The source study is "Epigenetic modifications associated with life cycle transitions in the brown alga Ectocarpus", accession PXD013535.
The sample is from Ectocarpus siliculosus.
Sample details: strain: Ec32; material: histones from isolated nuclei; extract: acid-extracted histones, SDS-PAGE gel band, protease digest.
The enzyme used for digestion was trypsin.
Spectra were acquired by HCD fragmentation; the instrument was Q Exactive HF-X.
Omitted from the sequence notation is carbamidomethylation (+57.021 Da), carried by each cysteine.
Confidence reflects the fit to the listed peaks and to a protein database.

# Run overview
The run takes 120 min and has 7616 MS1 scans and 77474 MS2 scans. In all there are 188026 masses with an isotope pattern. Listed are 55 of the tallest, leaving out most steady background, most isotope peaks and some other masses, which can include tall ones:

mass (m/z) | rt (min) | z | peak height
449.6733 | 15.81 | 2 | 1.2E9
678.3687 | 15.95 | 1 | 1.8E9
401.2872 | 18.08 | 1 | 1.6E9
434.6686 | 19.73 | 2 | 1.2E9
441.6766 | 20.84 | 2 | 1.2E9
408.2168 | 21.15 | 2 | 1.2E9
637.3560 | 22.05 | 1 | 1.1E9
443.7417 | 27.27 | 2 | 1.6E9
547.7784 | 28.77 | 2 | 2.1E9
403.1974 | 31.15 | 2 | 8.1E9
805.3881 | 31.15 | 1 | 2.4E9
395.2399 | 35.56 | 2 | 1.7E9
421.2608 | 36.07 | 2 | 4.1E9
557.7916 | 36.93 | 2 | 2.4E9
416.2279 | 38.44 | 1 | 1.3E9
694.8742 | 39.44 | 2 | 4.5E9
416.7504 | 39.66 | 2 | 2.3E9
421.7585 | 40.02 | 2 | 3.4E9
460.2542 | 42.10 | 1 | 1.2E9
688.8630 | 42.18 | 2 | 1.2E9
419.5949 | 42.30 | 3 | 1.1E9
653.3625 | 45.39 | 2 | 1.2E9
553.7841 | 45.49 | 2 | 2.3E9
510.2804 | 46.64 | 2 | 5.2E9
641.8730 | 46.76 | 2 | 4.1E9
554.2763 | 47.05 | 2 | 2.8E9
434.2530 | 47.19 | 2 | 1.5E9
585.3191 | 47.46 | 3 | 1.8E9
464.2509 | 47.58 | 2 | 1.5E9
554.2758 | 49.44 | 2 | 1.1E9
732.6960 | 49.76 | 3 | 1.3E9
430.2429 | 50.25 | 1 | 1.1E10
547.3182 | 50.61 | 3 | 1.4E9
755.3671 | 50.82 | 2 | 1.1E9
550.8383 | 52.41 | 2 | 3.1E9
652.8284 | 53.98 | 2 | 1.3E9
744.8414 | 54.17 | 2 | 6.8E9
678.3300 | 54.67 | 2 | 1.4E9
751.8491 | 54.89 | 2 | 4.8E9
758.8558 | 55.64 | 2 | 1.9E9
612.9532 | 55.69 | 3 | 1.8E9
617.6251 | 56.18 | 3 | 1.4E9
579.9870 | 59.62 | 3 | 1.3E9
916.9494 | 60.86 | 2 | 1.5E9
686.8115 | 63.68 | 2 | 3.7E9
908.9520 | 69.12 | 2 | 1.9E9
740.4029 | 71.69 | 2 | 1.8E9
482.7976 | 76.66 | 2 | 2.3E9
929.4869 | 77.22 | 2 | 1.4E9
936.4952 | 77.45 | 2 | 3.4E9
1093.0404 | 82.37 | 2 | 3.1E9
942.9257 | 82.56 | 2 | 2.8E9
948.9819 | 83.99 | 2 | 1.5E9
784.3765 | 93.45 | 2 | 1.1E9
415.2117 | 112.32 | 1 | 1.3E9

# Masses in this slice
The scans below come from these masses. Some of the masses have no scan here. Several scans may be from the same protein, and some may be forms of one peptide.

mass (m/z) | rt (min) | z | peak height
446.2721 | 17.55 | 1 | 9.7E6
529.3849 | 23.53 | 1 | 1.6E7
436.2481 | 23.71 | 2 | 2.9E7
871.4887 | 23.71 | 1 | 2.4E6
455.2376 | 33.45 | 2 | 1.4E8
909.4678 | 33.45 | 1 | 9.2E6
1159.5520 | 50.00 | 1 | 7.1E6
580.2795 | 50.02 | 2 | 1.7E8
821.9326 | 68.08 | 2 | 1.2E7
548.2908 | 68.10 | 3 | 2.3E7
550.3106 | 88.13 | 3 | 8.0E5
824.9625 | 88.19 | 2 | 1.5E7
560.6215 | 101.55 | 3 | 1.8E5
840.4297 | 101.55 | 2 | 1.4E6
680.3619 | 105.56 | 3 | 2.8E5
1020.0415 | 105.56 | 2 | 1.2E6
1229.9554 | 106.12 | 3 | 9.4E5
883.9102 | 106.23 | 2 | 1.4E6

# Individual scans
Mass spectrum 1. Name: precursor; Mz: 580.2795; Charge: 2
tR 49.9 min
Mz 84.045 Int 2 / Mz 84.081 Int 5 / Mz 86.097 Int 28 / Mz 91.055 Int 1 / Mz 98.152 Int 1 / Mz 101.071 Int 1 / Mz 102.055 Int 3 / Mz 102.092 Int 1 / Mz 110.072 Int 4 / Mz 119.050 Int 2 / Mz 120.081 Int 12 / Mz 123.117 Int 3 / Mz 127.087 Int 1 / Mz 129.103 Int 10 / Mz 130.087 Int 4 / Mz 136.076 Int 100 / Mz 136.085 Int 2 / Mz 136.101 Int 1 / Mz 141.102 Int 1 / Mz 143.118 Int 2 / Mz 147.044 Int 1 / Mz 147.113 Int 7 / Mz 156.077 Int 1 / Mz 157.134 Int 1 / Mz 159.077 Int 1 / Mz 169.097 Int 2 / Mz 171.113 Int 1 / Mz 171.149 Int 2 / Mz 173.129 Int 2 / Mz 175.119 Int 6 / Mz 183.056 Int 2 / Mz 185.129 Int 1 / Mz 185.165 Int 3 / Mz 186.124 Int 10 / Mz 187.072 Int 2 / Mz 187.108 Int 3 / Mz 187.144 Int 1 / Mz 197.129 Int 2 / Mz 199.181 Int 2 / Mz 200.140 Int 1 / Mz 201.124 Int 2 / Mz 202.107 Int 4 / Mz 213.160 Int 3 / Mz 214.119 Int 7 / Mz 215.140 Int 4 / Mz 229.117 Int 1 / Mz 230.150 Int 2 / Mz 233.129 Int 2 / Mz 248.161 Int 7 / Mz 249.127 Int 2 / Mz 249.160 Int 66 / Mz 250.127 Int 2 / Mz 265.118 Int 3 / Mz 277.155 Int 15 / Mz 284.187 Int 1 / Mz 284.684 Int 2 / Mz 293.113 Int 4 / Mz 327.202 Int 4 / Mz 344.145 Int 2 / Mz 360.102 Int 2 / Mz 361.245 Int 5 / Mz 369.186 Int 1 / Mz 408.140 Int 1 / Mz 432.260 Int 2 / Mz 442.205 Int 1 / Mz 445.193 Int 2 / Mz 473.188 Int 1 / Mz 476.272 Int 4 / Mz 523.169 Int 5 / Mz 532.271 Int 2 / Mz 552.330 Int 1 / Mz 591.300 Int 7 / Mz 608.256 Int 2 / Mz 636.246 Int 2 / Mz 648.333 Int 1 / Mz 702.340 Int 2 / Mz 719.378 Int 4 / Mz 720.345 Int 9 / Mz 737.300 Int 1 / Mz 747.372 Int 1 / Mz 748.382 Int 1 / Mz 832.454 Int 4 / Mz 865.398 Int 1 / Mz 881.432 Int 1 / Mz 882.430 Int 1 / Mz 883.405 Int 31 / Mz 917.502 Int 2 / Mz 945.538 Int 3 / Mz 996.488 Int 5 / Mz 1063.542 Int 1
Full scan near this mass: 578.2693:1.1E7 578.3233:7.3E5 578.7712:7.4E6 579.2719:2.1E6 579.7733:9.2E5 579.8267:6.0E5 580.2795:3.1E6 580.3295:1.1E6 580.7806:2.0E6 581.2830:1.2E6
First choice: YLYEDDLTK (0.99)
Source protein: Light harvesting complex protein (LHCP28, D7FPU7)
Peak identities: 147.11: y1; 248.16: y2; 361.25: y3; 476.27: y4; 591.30: y5; 720.35: y6; 883.41: y7; 442.21: y7^2; 996.49: y8; 277.16: b2; 129.10: y1-H2O; 130.09: y1-NH3; 230.15: y2-H2O; 865.40: y7-H2O; 249.16: a2; 187.14: internal-LT-CO; 197.13: internal-LT-H2O; 201.12: internal-DL-CO; 215.14: internal-LT; 229.12: internal-DL; 265.12: internal-YE-CO; 293.11: internal-YE; 344.15: internal-DDL; 360.10: internal-EDD; 408.14: internal-YED; 445.19: internal-DDLT; 473.19: internal-EDDL; 523.17: internal-YEDD; 84.05: E-H2O immonium; 84.08: K-NH3 immonium; 86.10: L/I immonium; 102.06: E immonium; 136.08: Y immonium

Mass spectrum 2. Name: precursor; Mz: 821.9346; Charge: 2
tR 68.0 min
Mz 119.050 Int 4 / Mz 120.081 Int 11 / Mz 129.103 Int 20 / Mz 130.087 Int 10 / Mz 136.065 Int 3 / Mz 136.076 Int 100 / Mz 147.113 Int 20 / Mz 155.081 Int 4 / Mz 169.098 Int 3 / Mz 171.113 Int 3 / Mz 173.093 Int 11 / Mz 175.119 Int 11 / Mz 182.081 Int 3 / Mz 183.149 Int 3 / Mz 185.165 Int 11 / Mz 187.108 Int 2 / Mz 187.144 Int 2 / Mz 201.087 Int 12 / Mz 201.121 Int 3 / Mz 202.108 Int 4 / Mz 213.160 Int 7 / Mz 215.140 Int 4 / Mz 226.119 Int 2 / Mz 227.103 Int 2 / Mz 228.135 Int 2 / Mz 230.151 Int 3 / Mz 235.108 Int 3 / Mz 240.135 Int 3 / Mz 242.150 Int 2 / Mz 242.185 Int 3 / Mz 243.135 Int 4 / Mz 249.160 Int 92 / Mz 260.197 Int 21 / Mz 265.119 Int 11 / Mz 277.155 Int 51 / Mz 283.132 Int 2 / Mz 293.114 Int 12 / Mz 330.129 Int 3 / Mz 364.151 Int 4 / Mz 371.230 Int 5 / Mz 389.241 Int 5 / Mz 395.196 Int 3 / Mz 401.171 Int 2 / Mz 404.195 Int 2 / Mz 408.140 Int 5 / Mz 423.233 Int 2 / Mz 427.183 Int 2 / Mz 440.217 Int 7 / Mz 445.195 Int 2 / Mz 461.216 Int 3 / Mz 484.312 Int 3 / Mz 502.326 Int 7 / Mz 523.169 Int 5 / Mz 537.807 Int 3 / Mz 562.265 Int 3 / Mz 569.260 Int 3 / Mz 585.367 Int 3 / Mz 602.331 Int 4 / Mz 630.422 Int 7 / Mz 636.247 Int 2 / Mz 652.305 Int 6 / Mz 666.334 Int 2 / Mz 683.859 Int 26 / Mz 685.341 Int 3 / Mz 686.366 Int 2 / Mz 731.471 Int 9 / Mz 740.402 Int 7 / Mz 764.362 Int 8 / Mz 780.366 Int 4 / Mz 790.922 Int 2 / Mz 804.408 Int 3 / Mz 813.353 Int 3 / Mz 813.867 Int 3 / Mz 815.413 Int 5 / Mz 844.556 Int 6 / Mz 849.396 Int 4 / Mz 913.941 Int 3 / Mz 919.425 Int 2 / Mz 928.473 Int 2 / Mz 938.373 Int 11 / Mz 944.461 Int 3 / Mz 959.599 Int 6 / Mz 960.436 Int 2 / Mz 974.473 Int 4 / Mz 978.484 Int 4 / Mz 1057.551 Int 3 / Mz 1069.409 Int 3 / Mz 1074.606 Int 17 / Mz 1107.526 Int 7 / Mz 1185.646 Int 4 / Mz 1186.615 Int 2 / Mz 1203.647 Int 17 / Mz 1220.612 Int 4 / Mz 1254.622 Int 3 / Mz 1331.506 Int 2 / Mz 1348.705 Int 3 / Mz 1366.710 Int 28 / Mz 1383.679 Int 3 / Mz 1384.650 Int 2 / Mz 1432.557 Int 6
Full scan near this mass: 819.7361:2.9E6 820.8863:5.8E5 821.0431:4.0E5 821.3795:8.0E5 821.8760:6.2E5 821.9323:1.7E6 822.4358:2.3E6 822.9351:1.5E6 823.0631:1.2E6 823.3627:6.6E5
Compared with scan 1, the neutral mass is about 483.31 Da heavier. The peaks in common include scan 1's b2 and y1. Shifted by that mass: scan 1's y2 to 731.47 (y6 here), y3 to 844.56 (y7 here), y5 to 1074.61 (y9 here), y6 to 1203.65 (y10 here), y7 to 1366.71 (y11 here).
First choice: YLYEDDLTKLELK (0.99)
Source protein: Light harvesting complex protein (LHCP28, D7FPU7)
Peak identities: 147.11: y1; 260.20: y2; 389.24: y3; 502.33: y4; 630.42: y5; 731.47: y6; 844.56: y7; 1074.61: y9; 537.81: y9^2; 1203.65: y10; 602.33: y10^2; 1366.71: y11; 683.86: y11^2; 740.40: y12^2; 277.16: b2; 440.22: b3; 569.26: b4; 1254.62: b10; 1383.68: b11; 129.10: y1-H2O; 130.09: y1-NH3; 242.19: y2-H2O; 371.23: y3-H2O; 484.31: y4-H2O; 1185.65: y10-H2O; 1186.62: y10-NH3; 1348.71: y11-H2O; 562.27: b9-H2O^2; 249.16: a2; 187.14: internal-LT-CO; 215.14: internal-LT; 230.15: internal-TK; 243.14: internal-LE; 265.12: internal-YE-CO; 293.11: internal-YE; 408.14: internal-YED; 445.20: internal-DDLT; 523.17: internal-YEDD; 136.08: Y immonium

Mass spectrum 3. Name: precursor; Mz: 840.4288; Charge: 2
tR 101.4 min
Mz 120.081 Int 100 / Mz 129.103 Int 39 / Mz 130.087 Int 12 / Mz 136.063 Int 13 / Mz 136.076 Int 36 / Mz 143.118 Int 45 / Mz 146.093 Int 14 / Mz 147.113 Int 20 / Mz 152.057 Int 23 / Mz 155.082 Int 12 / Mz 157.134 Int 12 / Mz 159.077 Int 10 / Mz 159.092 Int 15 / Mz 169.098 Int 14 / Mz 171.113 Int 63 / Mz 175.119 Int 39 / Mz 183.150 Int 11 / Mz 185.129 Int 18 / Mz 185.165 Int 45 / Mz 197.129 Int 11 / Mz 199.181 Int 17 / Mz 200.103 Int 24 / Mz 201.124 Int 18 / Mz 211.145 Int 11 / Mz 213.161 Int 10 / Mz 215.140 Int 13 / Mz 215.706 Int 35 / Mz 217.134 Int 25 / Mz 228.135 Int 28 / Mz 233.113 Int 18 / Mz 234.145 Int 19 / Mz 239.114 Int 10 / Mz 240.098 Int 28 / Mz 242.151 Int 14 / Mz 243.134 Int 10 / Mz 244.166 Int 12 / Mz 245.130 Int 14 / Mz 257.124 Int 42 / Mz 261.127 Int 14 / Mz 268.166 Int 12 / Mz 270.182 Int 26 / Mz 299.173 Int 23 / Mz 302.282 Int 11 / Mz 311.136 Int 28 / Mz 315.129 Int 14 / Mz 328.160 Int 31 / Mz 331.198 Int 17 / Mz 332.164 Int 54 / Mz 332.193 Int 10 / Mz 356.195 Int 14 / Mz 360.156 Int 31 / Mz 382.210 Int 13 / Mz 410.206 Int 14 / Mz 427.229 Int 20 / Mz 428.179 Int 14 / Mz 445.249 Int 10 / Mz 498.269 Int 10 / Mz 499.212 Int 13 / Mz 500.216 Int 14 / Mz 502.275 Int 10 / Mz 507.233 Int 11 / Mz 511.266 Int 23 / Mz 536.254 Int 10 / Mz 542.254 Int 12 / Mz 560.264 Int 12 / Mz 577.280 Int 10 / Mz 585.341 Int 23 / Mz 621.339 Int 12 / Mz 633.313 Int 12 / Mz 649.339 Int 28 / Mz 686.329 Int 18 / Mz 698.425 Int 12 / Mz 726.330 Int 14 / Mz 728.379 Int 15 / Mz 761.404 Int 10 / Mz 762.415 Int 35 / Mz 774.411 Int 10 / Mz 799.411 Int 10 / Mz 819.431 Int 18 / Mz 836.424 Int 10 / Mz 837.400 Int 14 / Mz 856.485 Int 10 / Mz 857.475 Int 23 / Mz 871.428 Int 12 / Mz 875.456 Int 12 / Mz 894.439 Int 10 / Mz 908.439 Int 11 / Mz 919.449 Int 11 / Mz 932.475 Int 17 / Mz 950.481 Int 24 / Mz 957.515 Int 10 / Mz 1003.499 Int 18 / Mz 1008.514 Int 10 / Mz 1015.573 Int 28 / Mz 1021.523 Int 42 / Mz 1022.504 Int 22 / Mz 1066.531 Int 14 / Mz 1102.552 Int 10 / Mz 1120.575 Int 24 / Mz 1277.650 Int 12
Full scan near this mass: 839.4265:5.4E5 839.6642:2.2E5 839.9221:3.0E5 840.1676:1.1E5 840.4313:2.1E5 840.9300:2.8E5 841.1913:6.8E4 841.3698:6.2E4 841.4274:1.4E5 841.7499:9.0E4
First choice: LAM[Oxidation]IGFLGMAVQQAVD (0.99)
Source protein: Light harvesting complex protein (LHCP28, D7FPU7)
Peak identities: 233.11: y2; 560.26: y5; 185.13: b2; 332.16: b3; 445.25: b4; 502.28: b5; 649.34: b6; 762.42: b7; 819.43: b8; 950.48: b9; 1021.52: b10; 1120.58: b11; 542.25: y5-H2O; 268.17: b3-CH4SO; 427.23: b4-H2O; 585.34: b6-CH4SO; 698.43: b7-CH4SO; 932.48: b9-H2O; 1003.50: b10-H2O; 157.13: a2; 621.34: a6; 299.17: internal-AVQ; 328.16: internal-QQA; 356.20: internal-VQQ; 120.08: F immonium

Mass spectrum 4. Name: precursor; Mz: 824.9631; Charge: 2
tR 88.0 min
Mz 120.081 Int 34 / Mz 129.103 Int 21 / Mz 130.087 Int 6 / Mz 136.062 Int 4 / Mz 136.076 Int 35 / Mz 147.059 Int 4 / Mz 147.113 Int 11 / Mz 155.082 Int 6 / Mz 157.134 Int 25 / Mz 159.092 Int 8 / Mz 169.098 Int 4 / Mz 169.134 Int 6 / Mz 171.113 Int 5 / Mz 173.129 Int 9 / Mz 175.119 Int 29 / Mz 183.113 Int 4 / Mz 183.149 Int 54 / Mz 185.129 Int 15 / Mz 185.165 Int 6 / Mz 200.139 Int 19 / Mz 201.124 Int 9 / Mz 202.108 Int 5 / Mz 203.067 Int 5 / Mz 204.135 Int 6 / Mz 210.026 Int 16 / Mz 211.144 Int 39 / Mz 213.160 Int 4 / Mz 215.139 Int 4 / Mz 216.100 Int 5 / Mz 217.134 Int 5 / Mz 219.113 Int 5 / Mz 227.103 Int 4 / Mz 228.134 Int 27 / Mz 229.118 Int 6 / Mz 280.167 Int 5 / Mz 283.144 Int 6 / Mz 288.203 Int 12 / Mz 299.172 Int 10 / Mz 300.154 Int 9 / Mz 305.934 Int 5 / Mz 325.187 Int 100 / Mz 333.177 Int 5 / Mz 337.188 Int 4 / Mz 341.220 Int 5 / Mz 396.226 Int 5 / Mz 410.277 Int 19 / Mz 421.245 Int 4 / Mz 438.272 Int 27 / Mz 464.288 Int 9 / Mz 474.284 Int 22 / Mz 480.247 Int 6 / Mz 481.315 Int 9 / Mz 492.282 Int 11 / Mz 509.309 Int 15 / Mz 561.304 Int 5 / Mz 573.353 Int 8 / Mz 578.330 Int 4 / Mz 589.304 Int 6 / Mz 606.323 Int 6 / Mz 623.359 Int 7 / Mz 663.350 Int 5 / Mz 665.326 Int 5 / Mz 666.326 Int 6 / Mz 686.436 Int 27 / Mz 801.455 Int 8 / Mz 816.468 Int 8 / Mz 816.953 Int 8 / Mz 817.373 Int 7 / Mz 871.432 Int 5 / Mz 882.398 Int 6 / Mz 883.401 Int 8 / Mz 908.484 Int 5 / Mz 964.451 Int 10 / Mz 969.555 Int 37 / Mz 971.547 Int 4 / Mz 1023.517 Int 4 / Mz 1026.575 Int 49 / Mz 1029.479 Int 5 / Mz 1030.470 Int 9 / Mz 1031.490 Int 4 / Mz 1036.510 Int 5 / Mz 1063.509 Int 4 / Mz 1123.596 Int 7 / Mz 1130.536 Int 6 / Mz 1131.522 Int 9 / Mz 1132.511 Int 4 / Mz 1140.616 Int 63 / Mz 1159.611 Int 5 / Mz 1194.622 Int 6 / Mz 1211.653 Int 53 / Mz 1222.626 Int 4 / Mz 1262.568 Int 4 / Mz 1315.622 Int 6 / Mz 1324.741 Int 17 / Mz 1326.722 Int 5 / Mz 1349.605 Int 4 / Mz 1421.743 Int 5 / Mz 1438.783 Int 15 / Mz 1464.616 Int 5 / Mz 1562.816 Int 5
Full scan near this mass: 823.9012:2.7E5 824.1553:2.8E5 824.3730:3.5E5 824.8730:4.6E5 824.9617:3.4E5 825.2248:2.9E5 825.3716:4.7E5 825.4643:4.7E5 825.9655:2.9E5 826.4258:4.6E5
First choice: PLNLANGPADLVWLR (0.99)
Source protein: Light harvesting complex protein (LHCP28, D7FPU7)
Peak identities: 175.12: y1; 288.20: y2; 474.28: y3; 573.35: y4; 686.44: y5; 969.56: y8; 1026.58: y9; 1140.62: y10; 1211.65: y11; 1324.74: y12; 1438.78: y13; 211.14: b2; 325.19: b3; 438.27: b4; 509.31: b5; 1123.60: y10-NH3; 1194.62: y11-NH3; 421.25: b4-NH3; 492.28: b5-NH3; 663.35: b7-NH3; 183.15: a2; 410.28: a4; 481.32: a5; 155.08: internal-GP; 157.13: internal-LA-CO; 169.10: internal-PA; 185.13: internal-LA; 185.17: internal-LV-CO; 200.14: internal-LN-CO; 201.12: internal-DL-CO; 213.16: internal-LV; 228.13: internal-LN; 229.12: internal-DL; 299.17: internal-NLA; 300.15: internal-ADL; 341.22: internal-LNL; 159.09: W immonium

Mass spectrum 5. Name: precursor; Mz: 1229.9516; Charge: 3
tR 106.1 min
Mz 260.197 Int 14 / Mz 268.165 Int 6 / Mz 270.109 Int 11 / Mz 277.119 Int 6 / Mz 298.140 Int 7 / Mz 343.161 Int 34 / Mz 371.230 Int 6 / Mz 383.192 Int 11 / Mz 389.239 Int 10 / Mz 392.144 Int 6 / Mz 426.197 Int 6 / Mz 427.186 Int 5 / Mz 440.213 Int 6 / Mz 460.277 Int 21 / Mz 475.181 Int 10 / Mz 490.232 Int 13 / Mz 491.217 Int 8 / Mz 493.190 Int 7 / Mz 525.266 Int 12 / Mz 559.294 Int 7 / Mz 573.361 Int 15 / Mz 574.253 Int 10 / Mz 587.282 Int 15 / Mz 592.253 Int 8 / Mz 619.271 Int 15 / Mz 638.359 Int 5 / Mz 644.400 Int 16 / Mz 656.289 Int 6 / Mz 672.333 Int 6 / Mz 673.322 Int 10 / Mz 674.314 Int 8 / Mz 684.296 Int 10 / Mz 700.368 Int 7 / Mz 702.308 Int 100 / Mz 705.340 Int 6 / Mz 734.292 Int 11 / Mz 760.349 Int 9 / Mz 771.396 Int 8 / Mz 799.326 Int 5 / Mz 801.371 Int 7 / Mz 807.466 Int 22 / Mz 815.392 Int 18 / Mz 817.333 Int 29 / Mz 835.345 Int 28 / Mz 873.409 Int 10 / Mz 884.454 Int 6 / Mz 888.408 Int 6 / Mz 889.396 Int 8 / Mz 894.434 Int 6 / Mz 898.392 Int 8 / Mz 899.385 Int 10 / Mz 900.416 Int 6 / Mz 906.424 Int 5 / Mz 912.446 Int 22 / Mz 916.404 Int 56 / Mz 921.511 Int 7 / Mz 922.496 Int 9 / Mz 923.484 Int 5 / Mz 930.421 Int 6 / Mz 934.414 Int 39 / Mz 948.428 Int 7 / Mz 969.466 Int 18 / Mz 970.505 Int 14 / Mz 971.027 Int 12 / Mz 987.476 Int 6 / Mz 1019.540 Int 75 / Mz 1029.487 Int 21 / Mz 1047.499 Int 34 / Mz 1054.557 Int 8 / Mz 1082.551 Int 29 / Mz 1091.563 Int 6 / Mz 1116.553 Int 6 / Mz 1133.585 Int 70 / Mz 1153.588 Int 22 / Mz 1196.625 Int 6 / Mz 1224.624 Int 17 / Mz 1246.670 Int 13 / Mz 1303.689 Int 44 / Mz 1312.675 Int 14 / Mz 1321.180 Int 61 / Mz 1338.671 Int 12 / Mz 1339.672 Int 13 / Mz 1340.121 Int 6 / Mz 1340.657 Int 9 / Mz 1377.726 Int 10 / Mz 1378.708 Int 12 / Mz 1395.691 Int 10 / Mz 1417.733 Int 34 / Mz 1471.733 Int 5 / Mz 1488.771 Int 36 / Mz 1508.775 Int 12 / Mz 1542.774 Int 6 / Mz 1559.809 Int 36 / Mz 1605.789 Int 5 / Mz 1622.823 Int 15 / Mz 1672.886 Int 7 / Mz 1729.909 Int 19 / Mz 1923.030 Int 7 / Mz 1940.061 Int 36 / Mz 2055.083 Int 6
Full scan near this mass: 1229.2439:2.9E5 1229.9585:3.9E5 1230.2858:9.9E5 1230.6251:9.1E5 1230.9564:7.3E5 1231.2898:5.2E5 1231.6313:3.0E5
First choice: DQVFEDTVIPGDLGFDPLGLAANGINPDYALAELK (0.99)
Source protein: Light harvesting complex protein (LHCP28, D7FPU7)
Peak identities: 260.20: y2; 389.24: y3; 460.28: y4; 573.36: y5; 644.40: y6; 807.47: y7; 922.50: y8; 1019.54: y9; 1133.59: y10; 1246.67: y11; 1303.69: y12; 1417.73: y13; 1488.77: y14; 1559.81: y15; 1672.89: y16; 1729.91: y17; 1940.06: y19; 2055.08: y20; 1321.18: y26^2; 1377.73: y27^2; 343.16: b3; 490.23: b4; 619.27: b5; 734.29: b6; 835.35: b7; 934.41: b8; 1047.50: b9; 371.23: y3-H2O; 1116.55: y10-NH3; 700.37: y13-H2O^2; 1471.73: y14-NH3; 1542.77: y15-NH3; 771.40: y15-H2O^2; 1923.03: y19-NH3; 1312.68: y26-NH3^2; 817.33: b7-H2O; 916.40: b8-H2O; 1029.49: b9-H2O; 906.42: a8; 268.17: internal-IPG; 270.11: internal-PGD; 277.12: internal-FE; 383.19: internal-IPGD; 392.14: internal-FED; 440.21: internal-INPD; 491.22: internal-VFED; 493.19: internal-FEDT; 587.28: internal-PGDLGF

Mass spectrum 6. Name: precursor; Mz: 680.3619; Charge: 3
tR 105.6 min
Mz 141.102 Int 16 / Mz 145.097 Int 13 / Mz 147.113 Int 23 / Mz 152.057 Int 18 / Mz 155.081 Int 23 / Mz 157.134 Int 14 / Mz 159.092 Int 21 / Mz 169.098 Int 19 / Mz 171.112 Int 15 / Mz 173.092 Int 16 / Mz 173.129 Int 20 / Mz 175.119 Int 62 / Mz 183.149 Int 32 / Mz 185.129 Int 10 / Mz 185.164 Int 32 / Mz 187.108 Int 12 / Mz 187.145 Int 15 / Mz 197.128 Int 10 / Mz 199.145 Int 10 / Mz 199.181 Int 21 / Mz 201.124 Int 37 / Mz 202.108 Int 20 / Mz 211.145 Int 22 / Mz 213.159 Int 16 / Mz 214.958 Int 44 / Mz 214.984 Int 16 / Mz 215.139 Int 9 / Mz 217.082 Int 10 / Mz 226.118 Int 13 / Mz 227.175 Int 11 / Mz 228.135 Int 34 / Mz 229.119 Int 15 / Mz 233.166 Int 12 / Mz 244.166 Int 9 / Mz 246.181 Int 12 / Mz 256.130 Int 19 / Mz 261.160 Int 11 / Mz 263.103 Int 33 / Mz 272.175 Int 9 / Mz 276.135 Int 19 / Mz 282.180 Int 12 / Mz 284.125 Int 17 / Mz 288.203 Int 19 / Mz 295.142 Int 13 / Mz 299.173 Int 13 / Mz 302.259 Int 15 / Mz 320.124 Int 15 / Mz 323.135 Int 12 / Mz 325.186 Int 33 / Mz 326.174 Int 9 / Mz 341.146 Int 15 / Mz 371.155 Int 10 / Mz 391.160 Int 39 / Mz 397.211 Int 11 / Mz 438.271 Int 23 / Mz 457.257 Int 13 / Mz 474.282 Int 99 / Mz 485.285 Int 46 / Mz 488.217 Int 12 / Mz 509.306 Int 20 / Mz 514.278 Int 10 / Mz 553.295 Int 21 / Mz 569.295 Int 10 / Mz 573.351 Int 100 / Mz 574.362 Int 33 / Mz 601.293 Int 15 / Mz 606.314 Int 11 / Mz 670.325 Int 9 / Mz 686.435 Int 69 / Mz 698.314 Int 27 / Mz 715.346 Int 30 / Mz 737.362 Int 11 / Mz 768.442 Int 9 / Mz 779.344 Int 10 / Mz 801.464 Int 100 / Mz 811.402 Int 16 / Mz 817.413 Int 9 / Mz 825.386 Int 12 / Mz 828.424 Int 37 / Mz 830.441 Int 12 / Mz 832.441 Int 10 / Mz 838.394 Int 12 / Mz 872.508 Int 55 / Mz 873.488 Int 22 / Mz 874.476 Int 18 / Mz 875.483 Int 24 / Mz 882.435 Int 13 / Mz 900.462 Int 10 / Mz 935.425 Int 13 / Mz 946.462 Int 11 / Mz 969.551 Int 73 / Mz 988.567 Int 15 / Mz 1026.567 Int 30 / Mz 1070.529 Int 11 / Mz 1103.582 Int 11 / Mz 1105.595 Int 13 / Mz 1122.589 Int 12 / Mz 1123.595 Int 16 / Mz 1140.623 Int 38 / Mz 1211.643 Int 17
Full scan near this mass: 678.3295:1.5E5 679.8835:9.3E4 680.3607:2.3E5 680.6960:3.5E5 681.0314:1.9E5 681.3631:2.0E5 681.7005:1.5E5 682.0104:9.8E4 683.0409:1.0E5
Against scan 4, the neutral mass is about 390.15 Da heavier. Recurring here: that scan's y2, y3, y4, y5, y8, y9, y10 and y11. Shifted by that mass: that scan's b2 to 601.29 (b6 here), b3 to 715.35 (b7 here), b4 to 828.42 (b8 here).
First choice: AGFDPLNLANGPADLVWLR (0.99)
Source protein: Light harvesting complex protein (LHCP28, D7FPU7)
Peak identities: 175.12: y1; 288.20: y2; 474.28: y3; 573.35: y4; 686.44: y5; 801.46: y6; 872.51: y7; 969.55: y8; 485.29: y8^2; 1026.57: y9; 1140.62: y10; 1211.64: y11; 276.14: b3; 391.16: b4; 488.22: b5; 601.29: b6; 715.35: b7; 828.42: b8; 1070.53: b11; 457.26: y3-NH3; 1123.60: y10-NH3; 698.31: b7-NH3; 811.40: b8-NH3; 882.44: b9-NH3; 141.10: internal-PA-CO; 155.08: internal-GP; 157.13: internal-LA-CO; 169.10: internal-PA; 183.15: internal-PL-CO; 185.13: internal-LA; 185.16: internal-LV-CO; 201.12: internal-DL-CO; 211.15: internal-PL; 213.16: internal-LV; 226.12: internal-GPA; 228.14: internal-LN; 229.12: internal-DL; 263.10: internal-FD; 284.13: internal-PAD; 299.17: internal-NLA; 320.12: internal-GFD; 325.19: internal-PLN; 326.17: internal-DPL; 341.15: internal-GPAD; 397.21: internal-PADL; 438.27: internal-PLNL; 509.31: internal-PLNLA; 159.09: W immonium

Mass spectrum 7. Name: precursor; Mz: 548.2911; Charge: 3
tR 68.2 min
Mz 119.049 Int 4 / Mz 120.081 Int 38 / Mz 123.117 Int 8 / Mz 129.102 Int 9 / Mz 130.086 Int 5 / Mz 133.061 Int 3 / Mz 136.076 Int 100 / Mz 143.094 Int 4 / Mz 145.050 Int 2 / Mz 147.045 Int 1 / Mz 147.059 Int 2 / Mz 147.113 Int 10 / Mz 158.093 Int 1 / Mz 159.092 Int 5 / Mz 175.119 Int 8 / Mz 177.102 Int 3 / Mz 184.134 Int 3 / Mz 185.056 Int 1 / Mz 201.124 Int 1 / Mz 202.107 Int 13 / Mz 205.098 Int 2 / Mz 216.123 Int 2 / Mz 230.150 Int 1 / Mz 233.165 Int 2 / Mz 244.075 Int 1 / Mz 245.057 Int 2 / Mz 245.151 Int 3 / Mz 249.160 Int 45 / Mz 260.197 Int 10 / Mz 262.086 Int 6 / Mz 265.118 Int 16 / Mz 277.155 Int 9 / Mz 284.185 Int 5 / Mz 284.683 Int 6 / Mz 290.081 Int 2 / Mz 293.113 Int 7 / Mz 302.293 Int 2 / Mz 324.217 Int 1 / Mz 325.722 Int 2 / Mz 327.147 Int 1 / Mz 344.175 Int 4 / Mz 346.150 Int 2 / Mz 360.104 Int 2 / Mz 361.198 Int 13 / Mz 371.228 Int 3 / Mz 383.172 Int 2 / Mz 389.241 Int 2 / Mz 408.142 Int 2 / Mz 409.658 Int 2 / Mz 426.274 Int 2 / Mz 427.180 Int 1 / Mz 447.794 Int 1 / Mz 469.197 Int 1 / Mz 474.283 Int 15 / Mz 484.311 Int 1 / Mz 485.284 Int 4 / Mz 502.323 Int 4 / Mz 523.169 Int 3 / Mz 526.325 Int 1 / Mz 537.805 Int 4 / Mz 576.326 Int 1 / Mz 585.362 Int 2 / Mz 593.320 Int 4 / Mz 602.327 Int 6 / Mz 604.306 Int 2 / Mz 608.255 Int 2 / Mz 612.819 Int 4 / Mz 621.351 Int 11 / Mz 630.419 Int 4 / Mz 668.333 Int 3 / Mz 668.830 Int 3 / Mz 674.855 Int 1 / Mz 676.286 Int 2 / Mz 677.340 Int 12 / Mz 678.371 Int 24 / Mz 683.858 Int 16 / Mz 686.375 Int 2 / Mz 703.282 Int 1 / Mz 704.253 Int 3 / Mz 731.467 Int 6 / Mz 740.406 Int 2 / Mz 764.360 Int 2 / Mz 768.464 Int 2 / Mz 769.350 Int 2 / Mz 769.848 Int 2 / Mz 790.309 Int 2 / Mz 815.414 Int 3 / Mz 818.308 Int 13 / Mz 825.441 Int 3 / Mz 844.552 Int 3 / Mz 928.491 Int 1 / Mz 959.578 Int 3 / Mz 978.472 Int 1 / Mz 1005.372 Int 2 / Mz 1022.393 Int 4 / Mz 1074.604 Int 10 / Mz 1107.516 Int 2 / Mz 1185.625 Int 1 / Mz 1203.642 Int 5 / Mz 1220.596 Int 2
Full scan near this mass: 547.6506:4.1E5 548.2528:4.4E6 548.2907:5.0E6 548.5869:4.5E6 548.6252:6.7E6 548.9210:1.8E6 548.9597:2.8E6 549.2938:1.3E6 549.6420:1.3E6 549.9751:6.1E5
The same neutral mass as scan 2, at another charge and at about the same time. Shared peaks include that scan's y6, y7, y9, y9^2, y10, y10^2, y11^2 and y12^2.
First choice: YLYEDDLTKLELK (0.99)
Source protein: Light harvesting complex protein (LHCP28, D7FPU7)
Peak identities: 147.11: y1; 260.20: y2; 389.24: y3; 502.32: y4; 630.42: y5; 731.47: y6; 844.55: y7; 959.58: y8; 1074.60: y9; 537.81: y9^2; 1203.64: y10; 602.33: y10^2; 683.86: y11^2; 740.41: y12^2; 277.16: b2; 129.10: y1-H2O; 130.09: y1-NH3; 371.23: y3-H2O; 484.31: y4-H2O; 593.32: y10-H2O^2; 674.86: y11-H2O^2; 249.16: a2; 230.15: internal-TK; 265.12: internal-YE-CO; 293.11: internal-YE; 360.10: internal-EDD; 408.14: internal-YED; 523.17: internal-YEDD; 136.08: Y immonium

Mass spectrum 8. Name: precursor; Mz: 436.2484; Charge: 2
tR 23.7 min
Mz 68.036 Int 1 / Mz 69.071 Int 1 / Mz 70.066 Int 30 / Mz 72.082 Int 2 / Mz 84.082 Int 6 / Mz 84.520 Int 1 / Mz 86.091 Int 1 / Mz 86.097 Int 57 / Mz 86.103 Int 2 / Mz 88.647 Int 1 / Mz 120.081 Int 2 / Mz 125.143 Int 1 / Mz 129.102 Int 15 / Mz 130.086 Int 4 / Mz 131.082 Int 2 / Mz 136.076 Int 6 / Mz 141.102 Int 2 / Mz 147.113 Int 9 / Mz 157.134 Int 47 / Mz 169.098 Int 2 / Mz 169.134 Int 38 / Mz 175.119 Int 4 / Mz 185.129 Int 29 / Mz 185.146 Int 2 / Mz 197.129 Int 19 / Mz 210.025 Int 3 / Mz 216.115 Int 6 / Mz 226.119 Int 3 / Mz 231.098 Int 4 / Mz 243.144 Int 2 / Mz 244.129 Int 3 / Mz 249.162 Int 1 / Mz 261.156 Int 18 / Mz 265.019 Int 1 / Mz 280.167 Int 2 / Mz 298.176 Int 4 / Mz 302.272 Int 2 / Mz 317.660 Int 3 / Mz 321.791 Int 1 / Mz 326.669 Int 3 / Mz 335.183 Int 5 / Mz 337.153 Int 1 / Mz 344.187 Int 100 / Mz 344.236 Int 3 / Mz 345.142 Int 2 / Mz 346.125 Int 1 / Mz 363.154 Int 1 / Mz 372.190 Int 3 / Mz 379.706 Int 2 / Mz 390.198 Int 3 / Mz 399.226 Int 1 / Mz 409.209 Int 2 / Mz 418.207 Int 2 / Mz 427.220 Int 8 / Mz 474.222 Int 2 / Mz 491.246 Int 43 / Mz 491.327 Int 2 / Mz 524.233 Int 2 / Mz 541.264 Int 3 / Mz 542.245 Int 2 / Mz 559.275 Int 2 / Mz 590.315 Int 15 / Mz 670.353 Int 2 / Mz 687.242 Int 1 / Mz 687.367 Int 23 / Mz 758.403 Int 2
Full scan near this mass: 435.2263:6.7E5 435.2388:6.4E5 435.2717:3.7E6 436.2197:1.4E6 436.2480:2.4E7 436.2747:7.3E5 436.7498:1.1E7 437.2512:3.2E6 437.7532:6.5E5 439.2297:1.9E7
First choice: IAPVTENK (0.99)
Source protein: Light harvesting complex protein (LHCP28, D7FPU7)
Peak identities: 147.11: y1; 261.16: y2; 390.20: y3; 491.25: y4; 590.32: y5; 687.37: y6; 344.19: y6^2; 758.40: y7; 379.71: y7^2; 185.13: b2; 129.10: y1-H2O; 130.09: y1-NH3; 243.14: y2-H2O; 244.13: y2-NH3; 372.19: y3-H2O; 474.22: y4-NH3; 335.18: y6-H2O^2; 157.13: a2; 141.10: internal-AP-CO; 169.10: internal-AP; 169.13: internal-PV-CO; 197.13: internal-PV; 231.10: internal-TE; 280.17: internal-PVT-H2O; 298.18: internal-PVT; 345.14: internal-TEN; 427.22: internal-PVTE; 541.26: internal-PVTEN; 70.07: P immonium; 72.08: V immonium; 84.08: K-NH3 immonium; 86.10: L/I immonium

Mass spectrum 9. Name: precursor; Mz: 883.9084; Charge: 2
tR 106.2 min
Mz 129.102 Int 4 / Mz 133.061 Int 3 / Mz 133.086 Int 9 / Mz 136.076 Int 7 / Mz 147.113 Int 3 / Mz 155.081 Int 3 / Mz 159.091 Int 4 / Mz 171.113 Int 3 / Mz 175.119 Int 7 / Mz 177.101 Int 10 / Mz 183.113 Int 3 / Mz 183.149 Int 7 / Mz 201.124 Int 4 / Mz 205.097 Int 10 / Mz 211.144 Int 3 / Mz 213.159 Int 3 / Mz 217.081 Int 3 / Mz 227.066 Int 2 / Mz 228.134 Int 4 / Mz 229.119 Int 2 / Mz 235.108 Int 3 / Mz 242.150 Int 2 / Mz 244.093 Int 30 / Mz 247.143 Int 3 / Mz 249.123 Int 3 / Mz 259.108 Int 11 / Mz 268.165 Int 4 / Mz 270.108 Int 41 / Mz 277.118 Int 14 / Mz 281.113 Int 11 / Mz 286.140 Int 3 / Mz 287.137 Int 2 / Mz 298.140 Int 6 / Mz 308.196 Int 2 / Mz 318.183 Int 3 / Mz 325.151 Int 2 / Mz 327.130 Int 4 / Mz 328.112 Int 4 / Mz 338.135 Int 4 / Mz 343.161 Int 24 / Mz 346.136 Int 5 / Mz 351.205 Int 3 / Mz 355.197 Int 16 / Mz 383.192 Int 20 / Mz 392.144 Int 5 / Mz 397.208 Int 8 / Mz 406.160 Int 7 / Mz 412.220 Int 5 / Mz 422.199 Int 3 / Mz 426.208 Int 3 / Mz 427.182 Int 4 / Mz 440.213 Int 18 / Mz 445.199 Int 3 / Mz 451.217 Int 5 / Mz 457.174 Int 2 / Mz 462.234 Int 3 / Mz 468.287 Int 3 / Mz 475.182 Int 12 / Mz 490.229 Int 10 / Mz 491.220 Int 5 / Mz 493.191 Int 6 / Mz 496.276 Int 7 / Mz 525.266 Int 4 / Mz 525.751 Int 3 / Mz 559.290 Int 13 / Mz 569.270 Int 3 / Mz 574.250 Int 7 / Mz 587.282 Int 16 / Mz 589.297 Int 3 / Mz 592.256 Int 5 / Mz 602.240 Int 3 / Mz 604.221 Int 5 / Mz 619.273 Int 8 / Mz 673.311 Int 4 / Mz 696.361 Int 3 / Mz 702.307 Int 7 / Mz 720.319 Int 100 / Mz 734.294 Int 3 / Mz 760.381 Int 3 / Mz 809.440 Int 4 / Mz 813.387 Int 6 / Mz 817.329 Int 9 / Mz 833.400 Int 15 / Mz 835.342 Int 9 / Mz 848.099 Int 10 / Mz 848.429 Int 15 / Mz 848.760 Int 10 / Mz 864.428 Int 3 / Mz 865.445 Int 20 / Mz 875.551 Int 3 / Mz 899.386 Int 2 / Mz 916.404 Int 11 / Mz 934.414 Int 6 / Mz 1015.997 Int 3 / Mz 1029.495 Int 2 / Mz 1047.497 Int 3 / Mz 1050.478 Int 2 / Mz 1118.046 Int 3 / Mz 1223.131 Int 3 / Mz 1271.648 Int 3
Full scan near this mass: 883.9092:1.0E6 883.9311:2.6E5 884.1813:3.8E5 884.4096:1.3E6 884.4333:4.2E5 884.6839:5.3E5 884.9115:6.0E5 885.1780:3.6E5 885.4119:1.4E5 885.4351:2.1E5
Relative to scan 5, this peptide measures about 1921.03 Da lighter. The peaks in common include scan 5's b3, b4, b5, b6, b7, b8 and b9.
First choice: DQVFEDTVIPGDLGFD (0.99)
Source protein: Light harvesting complex protein (LHCP28, D7FPU7)
Peak identities: 281.11: y2; 338.14: y3; 451.22: y4; 720.32: y7; 833.40: y8; 244.09: b2; 343.16: b3; 490.23: b4; 619.27: b5; 734.29: b6; 835.34: b7; 934.41: b8; 1047.50: b9; 702.31: y7-H2O; 227.07: b2-NH3; 325.15: b3-H2O; 602.24: b5-NH3; 817.33: b7-H2O; 916.40: b8-H2O; 1029.50: b9-H2O; 462.23: a4; 268.17: internal-IPG; 270.11: internal-PGD; 286.14: internal-GDL; 318.18: internal-LGF; 383.19: internal-IPGD; 392.14: internal-FED; 440.21: internal-PGDLG; 493.19: internal-FEDT; 587.28: internal-PGDLGF

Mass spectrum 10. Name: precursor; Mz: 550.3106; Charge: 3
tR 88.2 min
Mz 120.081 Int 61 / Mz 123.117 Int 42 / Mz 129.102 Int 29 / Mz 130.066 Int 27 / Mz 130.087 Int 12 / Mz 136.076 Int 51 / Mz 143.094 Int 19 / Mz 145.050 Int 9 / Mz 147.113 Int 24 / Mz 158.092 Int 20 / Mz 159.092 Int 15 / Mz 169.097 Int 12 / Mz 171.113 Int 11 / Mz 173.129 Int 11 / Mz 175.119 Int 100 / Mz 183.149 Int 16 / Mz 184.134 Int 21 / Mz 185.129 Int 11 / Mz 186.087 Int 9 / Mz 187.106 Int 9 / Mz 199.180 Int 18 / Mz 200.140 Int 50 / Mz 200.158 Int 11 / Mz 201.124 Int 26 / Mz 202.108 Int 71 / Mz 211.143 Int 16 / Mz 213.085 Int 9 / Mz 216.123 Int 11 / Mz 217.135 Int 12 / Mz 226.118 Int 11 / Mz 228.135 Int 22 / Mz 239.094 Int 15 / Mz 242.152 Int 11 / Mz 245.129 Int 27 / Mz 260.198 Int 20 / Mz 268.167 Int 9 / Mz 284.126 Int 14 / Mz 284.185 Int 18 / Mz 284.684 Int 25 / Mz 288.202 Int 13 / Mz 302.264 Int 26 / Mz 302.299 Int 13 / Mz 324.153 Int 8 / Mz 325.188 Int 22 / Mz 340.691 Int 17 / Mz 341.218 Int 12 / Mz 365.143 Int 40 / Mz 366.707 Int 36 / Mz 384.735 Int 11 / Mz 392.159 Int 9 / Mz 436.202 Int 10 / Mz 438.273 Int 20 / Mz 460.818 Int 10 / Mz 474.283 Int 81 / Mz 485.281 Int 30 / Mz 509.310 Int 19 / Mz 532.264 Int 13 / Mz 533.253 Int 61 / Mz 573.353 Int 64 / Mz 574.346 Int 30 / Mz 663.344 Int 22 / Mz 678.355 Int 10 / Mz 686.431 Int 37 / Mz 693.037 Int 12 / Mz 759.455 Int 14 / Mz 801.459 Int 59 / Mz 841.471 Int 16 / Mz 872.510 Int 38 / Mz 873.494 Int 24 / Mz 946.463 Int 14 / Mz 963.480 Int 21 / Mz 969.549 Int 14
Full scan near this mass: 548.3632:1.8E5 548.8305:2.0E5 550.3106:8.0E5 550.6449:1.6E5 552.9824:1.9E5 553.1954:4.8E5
The same neutral mass as scan 4, in a different charge state and at about the same time. Recurring here: scan 4's b4, b5, y1, y2, y3, y4, y5 and y8.
First choice: PLNLANGPADLVWLR (0.99)
Source protein: Light harvesting complex protein (LHCP28, D7FPU7)
Peak identities: 175.12: y1; 288.20: y2; 474.28: y3; 573.35: y4; 686.43: y5; 801.46: y6; 872.51: y7; 969.55: y8; 485.28: y8^2; 211.14: b2; 325.19: b3; 438.27: b4; 509.31: b5; 963.48: b10; 158.09: y1-NH3; 663.34: b7-NH3; 946.46: b10-NH3; 183.15: a2; 226.12: internal-GPA; 284.13: internal-PAD; 341.22: internal-LNL; 159.09: W immonium

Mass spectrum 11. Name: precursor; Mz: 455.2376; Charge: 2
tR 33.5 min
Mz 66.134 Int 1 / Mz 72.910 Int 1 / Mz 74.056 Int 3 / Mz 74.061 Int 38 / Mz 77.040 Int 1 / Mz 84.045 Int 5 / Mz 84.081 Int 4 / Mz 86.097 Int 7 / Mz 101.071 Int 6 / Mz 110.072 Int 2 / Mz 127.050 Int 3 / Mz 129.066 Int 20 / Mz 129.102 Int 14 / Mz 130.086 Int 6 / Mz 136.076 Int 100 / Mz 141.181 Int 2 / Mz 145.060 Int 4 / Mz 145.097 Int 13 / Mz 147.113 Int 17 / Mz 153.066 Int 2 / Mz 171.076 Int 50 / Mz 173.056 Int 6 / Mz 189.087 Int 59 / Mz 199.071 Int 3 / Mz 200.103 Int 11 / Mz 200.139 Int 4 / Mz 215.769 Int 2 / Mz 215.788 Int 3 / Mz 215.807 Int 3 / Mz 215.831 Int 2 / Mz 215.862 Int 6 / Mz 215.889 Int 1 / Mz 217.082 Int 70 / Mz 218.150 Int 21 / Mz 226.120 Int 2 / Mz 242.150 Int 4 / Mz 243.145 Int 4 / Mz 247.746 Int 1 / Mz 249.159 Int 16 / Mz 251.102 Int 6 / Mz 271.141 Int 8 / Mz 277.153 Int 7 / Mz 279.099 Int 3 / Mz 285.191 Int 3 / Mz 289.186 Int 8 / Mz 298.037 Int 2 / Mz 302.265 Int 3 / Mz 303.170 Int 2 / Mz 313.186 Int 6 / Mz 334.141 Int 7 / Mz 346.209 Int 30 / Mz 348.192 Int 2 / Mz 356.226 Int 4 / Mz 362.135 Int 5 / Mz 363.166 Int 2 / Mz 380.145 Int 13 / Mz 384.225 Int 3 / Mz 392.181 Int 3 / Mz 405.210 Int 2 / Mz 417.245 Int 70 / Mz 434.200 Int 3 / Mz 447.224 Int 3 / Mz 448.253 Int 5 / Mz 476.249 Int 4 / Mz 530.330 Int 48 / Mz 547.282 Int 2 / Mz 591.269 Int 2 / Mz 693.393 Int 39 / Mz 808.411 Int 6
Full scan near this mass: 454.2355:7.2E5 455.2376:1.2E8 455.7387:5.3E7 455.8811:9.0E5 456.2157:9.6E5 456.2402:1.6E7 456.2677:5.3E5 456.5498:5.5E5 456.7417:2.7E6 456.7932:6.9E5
First choice: TDYLAGAAK (0.99)
Source protein: Light harvesting complex protein (LHCP28, D7FPU7)
Peak identities: 147.11: y1; 218.15: y2; 289.19: y3; 346.21: y4; 417.25: y5; 530.33: y6; 693.39: y7; 217.08: b2; 380.15: b3; 129.10: y1-H2O; 130.09: y1-NH3; 200.14: y2-H2O; 199.07: b2-H2O; 362.14: b3-H2O; 74.06: a1; 189.09: a2; 101.07: internal-AG-CO; 129.07: internal-AG; 200.10: internal-AGA; 242.15: internal-LAG; 249.16: internal-YL-CO; 251.10: internal-DY-CO; 271.14: internal-AGAA; 277.15: internal-YL; 279.10: internal-DY; 313.19: internal-LAGA; 348.19: internal-YLA; 392.18: internal-DYL; 405.21: internal-YLAG; 84.08: K-NH3 immonium; 86.10: L/I immonium; 136.08: Y immonium

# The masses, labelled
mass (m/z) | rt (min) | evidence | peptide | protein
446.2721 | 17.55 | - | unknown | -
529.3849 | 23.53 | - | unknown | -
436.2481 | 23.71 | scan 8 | IAPVTENK | LHCP28
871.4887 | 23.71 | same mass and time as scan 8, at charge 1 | IAPVTENK | LHCP28
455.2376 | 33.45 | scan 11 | TDYLAGAAK | LHCP28
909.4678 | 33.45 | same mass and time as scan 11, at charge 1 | TDYLAGAAK | LHCP28
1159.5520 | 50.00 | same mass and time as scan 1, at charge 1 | YLYEDDLTK | LHCP28
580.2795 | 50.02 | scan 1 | YLYEDDLTK | LHCP28
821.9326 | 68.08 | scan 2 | YLYEDDLTKLELK | LHCP28
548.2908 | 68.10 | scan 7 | YLYEDDLTKLELK | LHCP28
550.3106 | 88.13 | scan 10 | PLNLANGPADLVWLR | LHCP28
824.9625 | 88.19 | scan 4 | PLNLANGPADLVWLR | LHCP28
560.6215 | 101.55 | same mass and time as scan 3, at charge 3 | LAM[Oxidation]IGFLGMAVQQAVD | LHCP28
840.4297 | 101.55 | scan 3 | LAM[Oxidation]IGFLGMAVQQAVD | LHCP28
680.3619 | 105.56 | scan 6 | AGFDPLNLANGPADLVWLR | LHCP28
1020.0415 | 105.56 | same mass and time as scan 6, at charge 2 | AGFDPLNLANGPADLVWLR | LHCP28
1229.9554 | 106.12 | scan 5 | DQVFEDTVIPGDLGFDPLGLAANGINPDYALAELK | LHCP28
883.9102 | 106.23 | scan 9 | DQVFEDTVIPGDLGFD | LHCP28

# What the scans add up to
- Scans 1, 2, 3, 4, 5, 6, 7, 8, 9, 10 and 11: 9 peptides of Light harvesting complex protein (LHCP28, D7FPU7). These scans cover residues 73-91, 169-181, 188-239 and 243-258 of its 272 residues.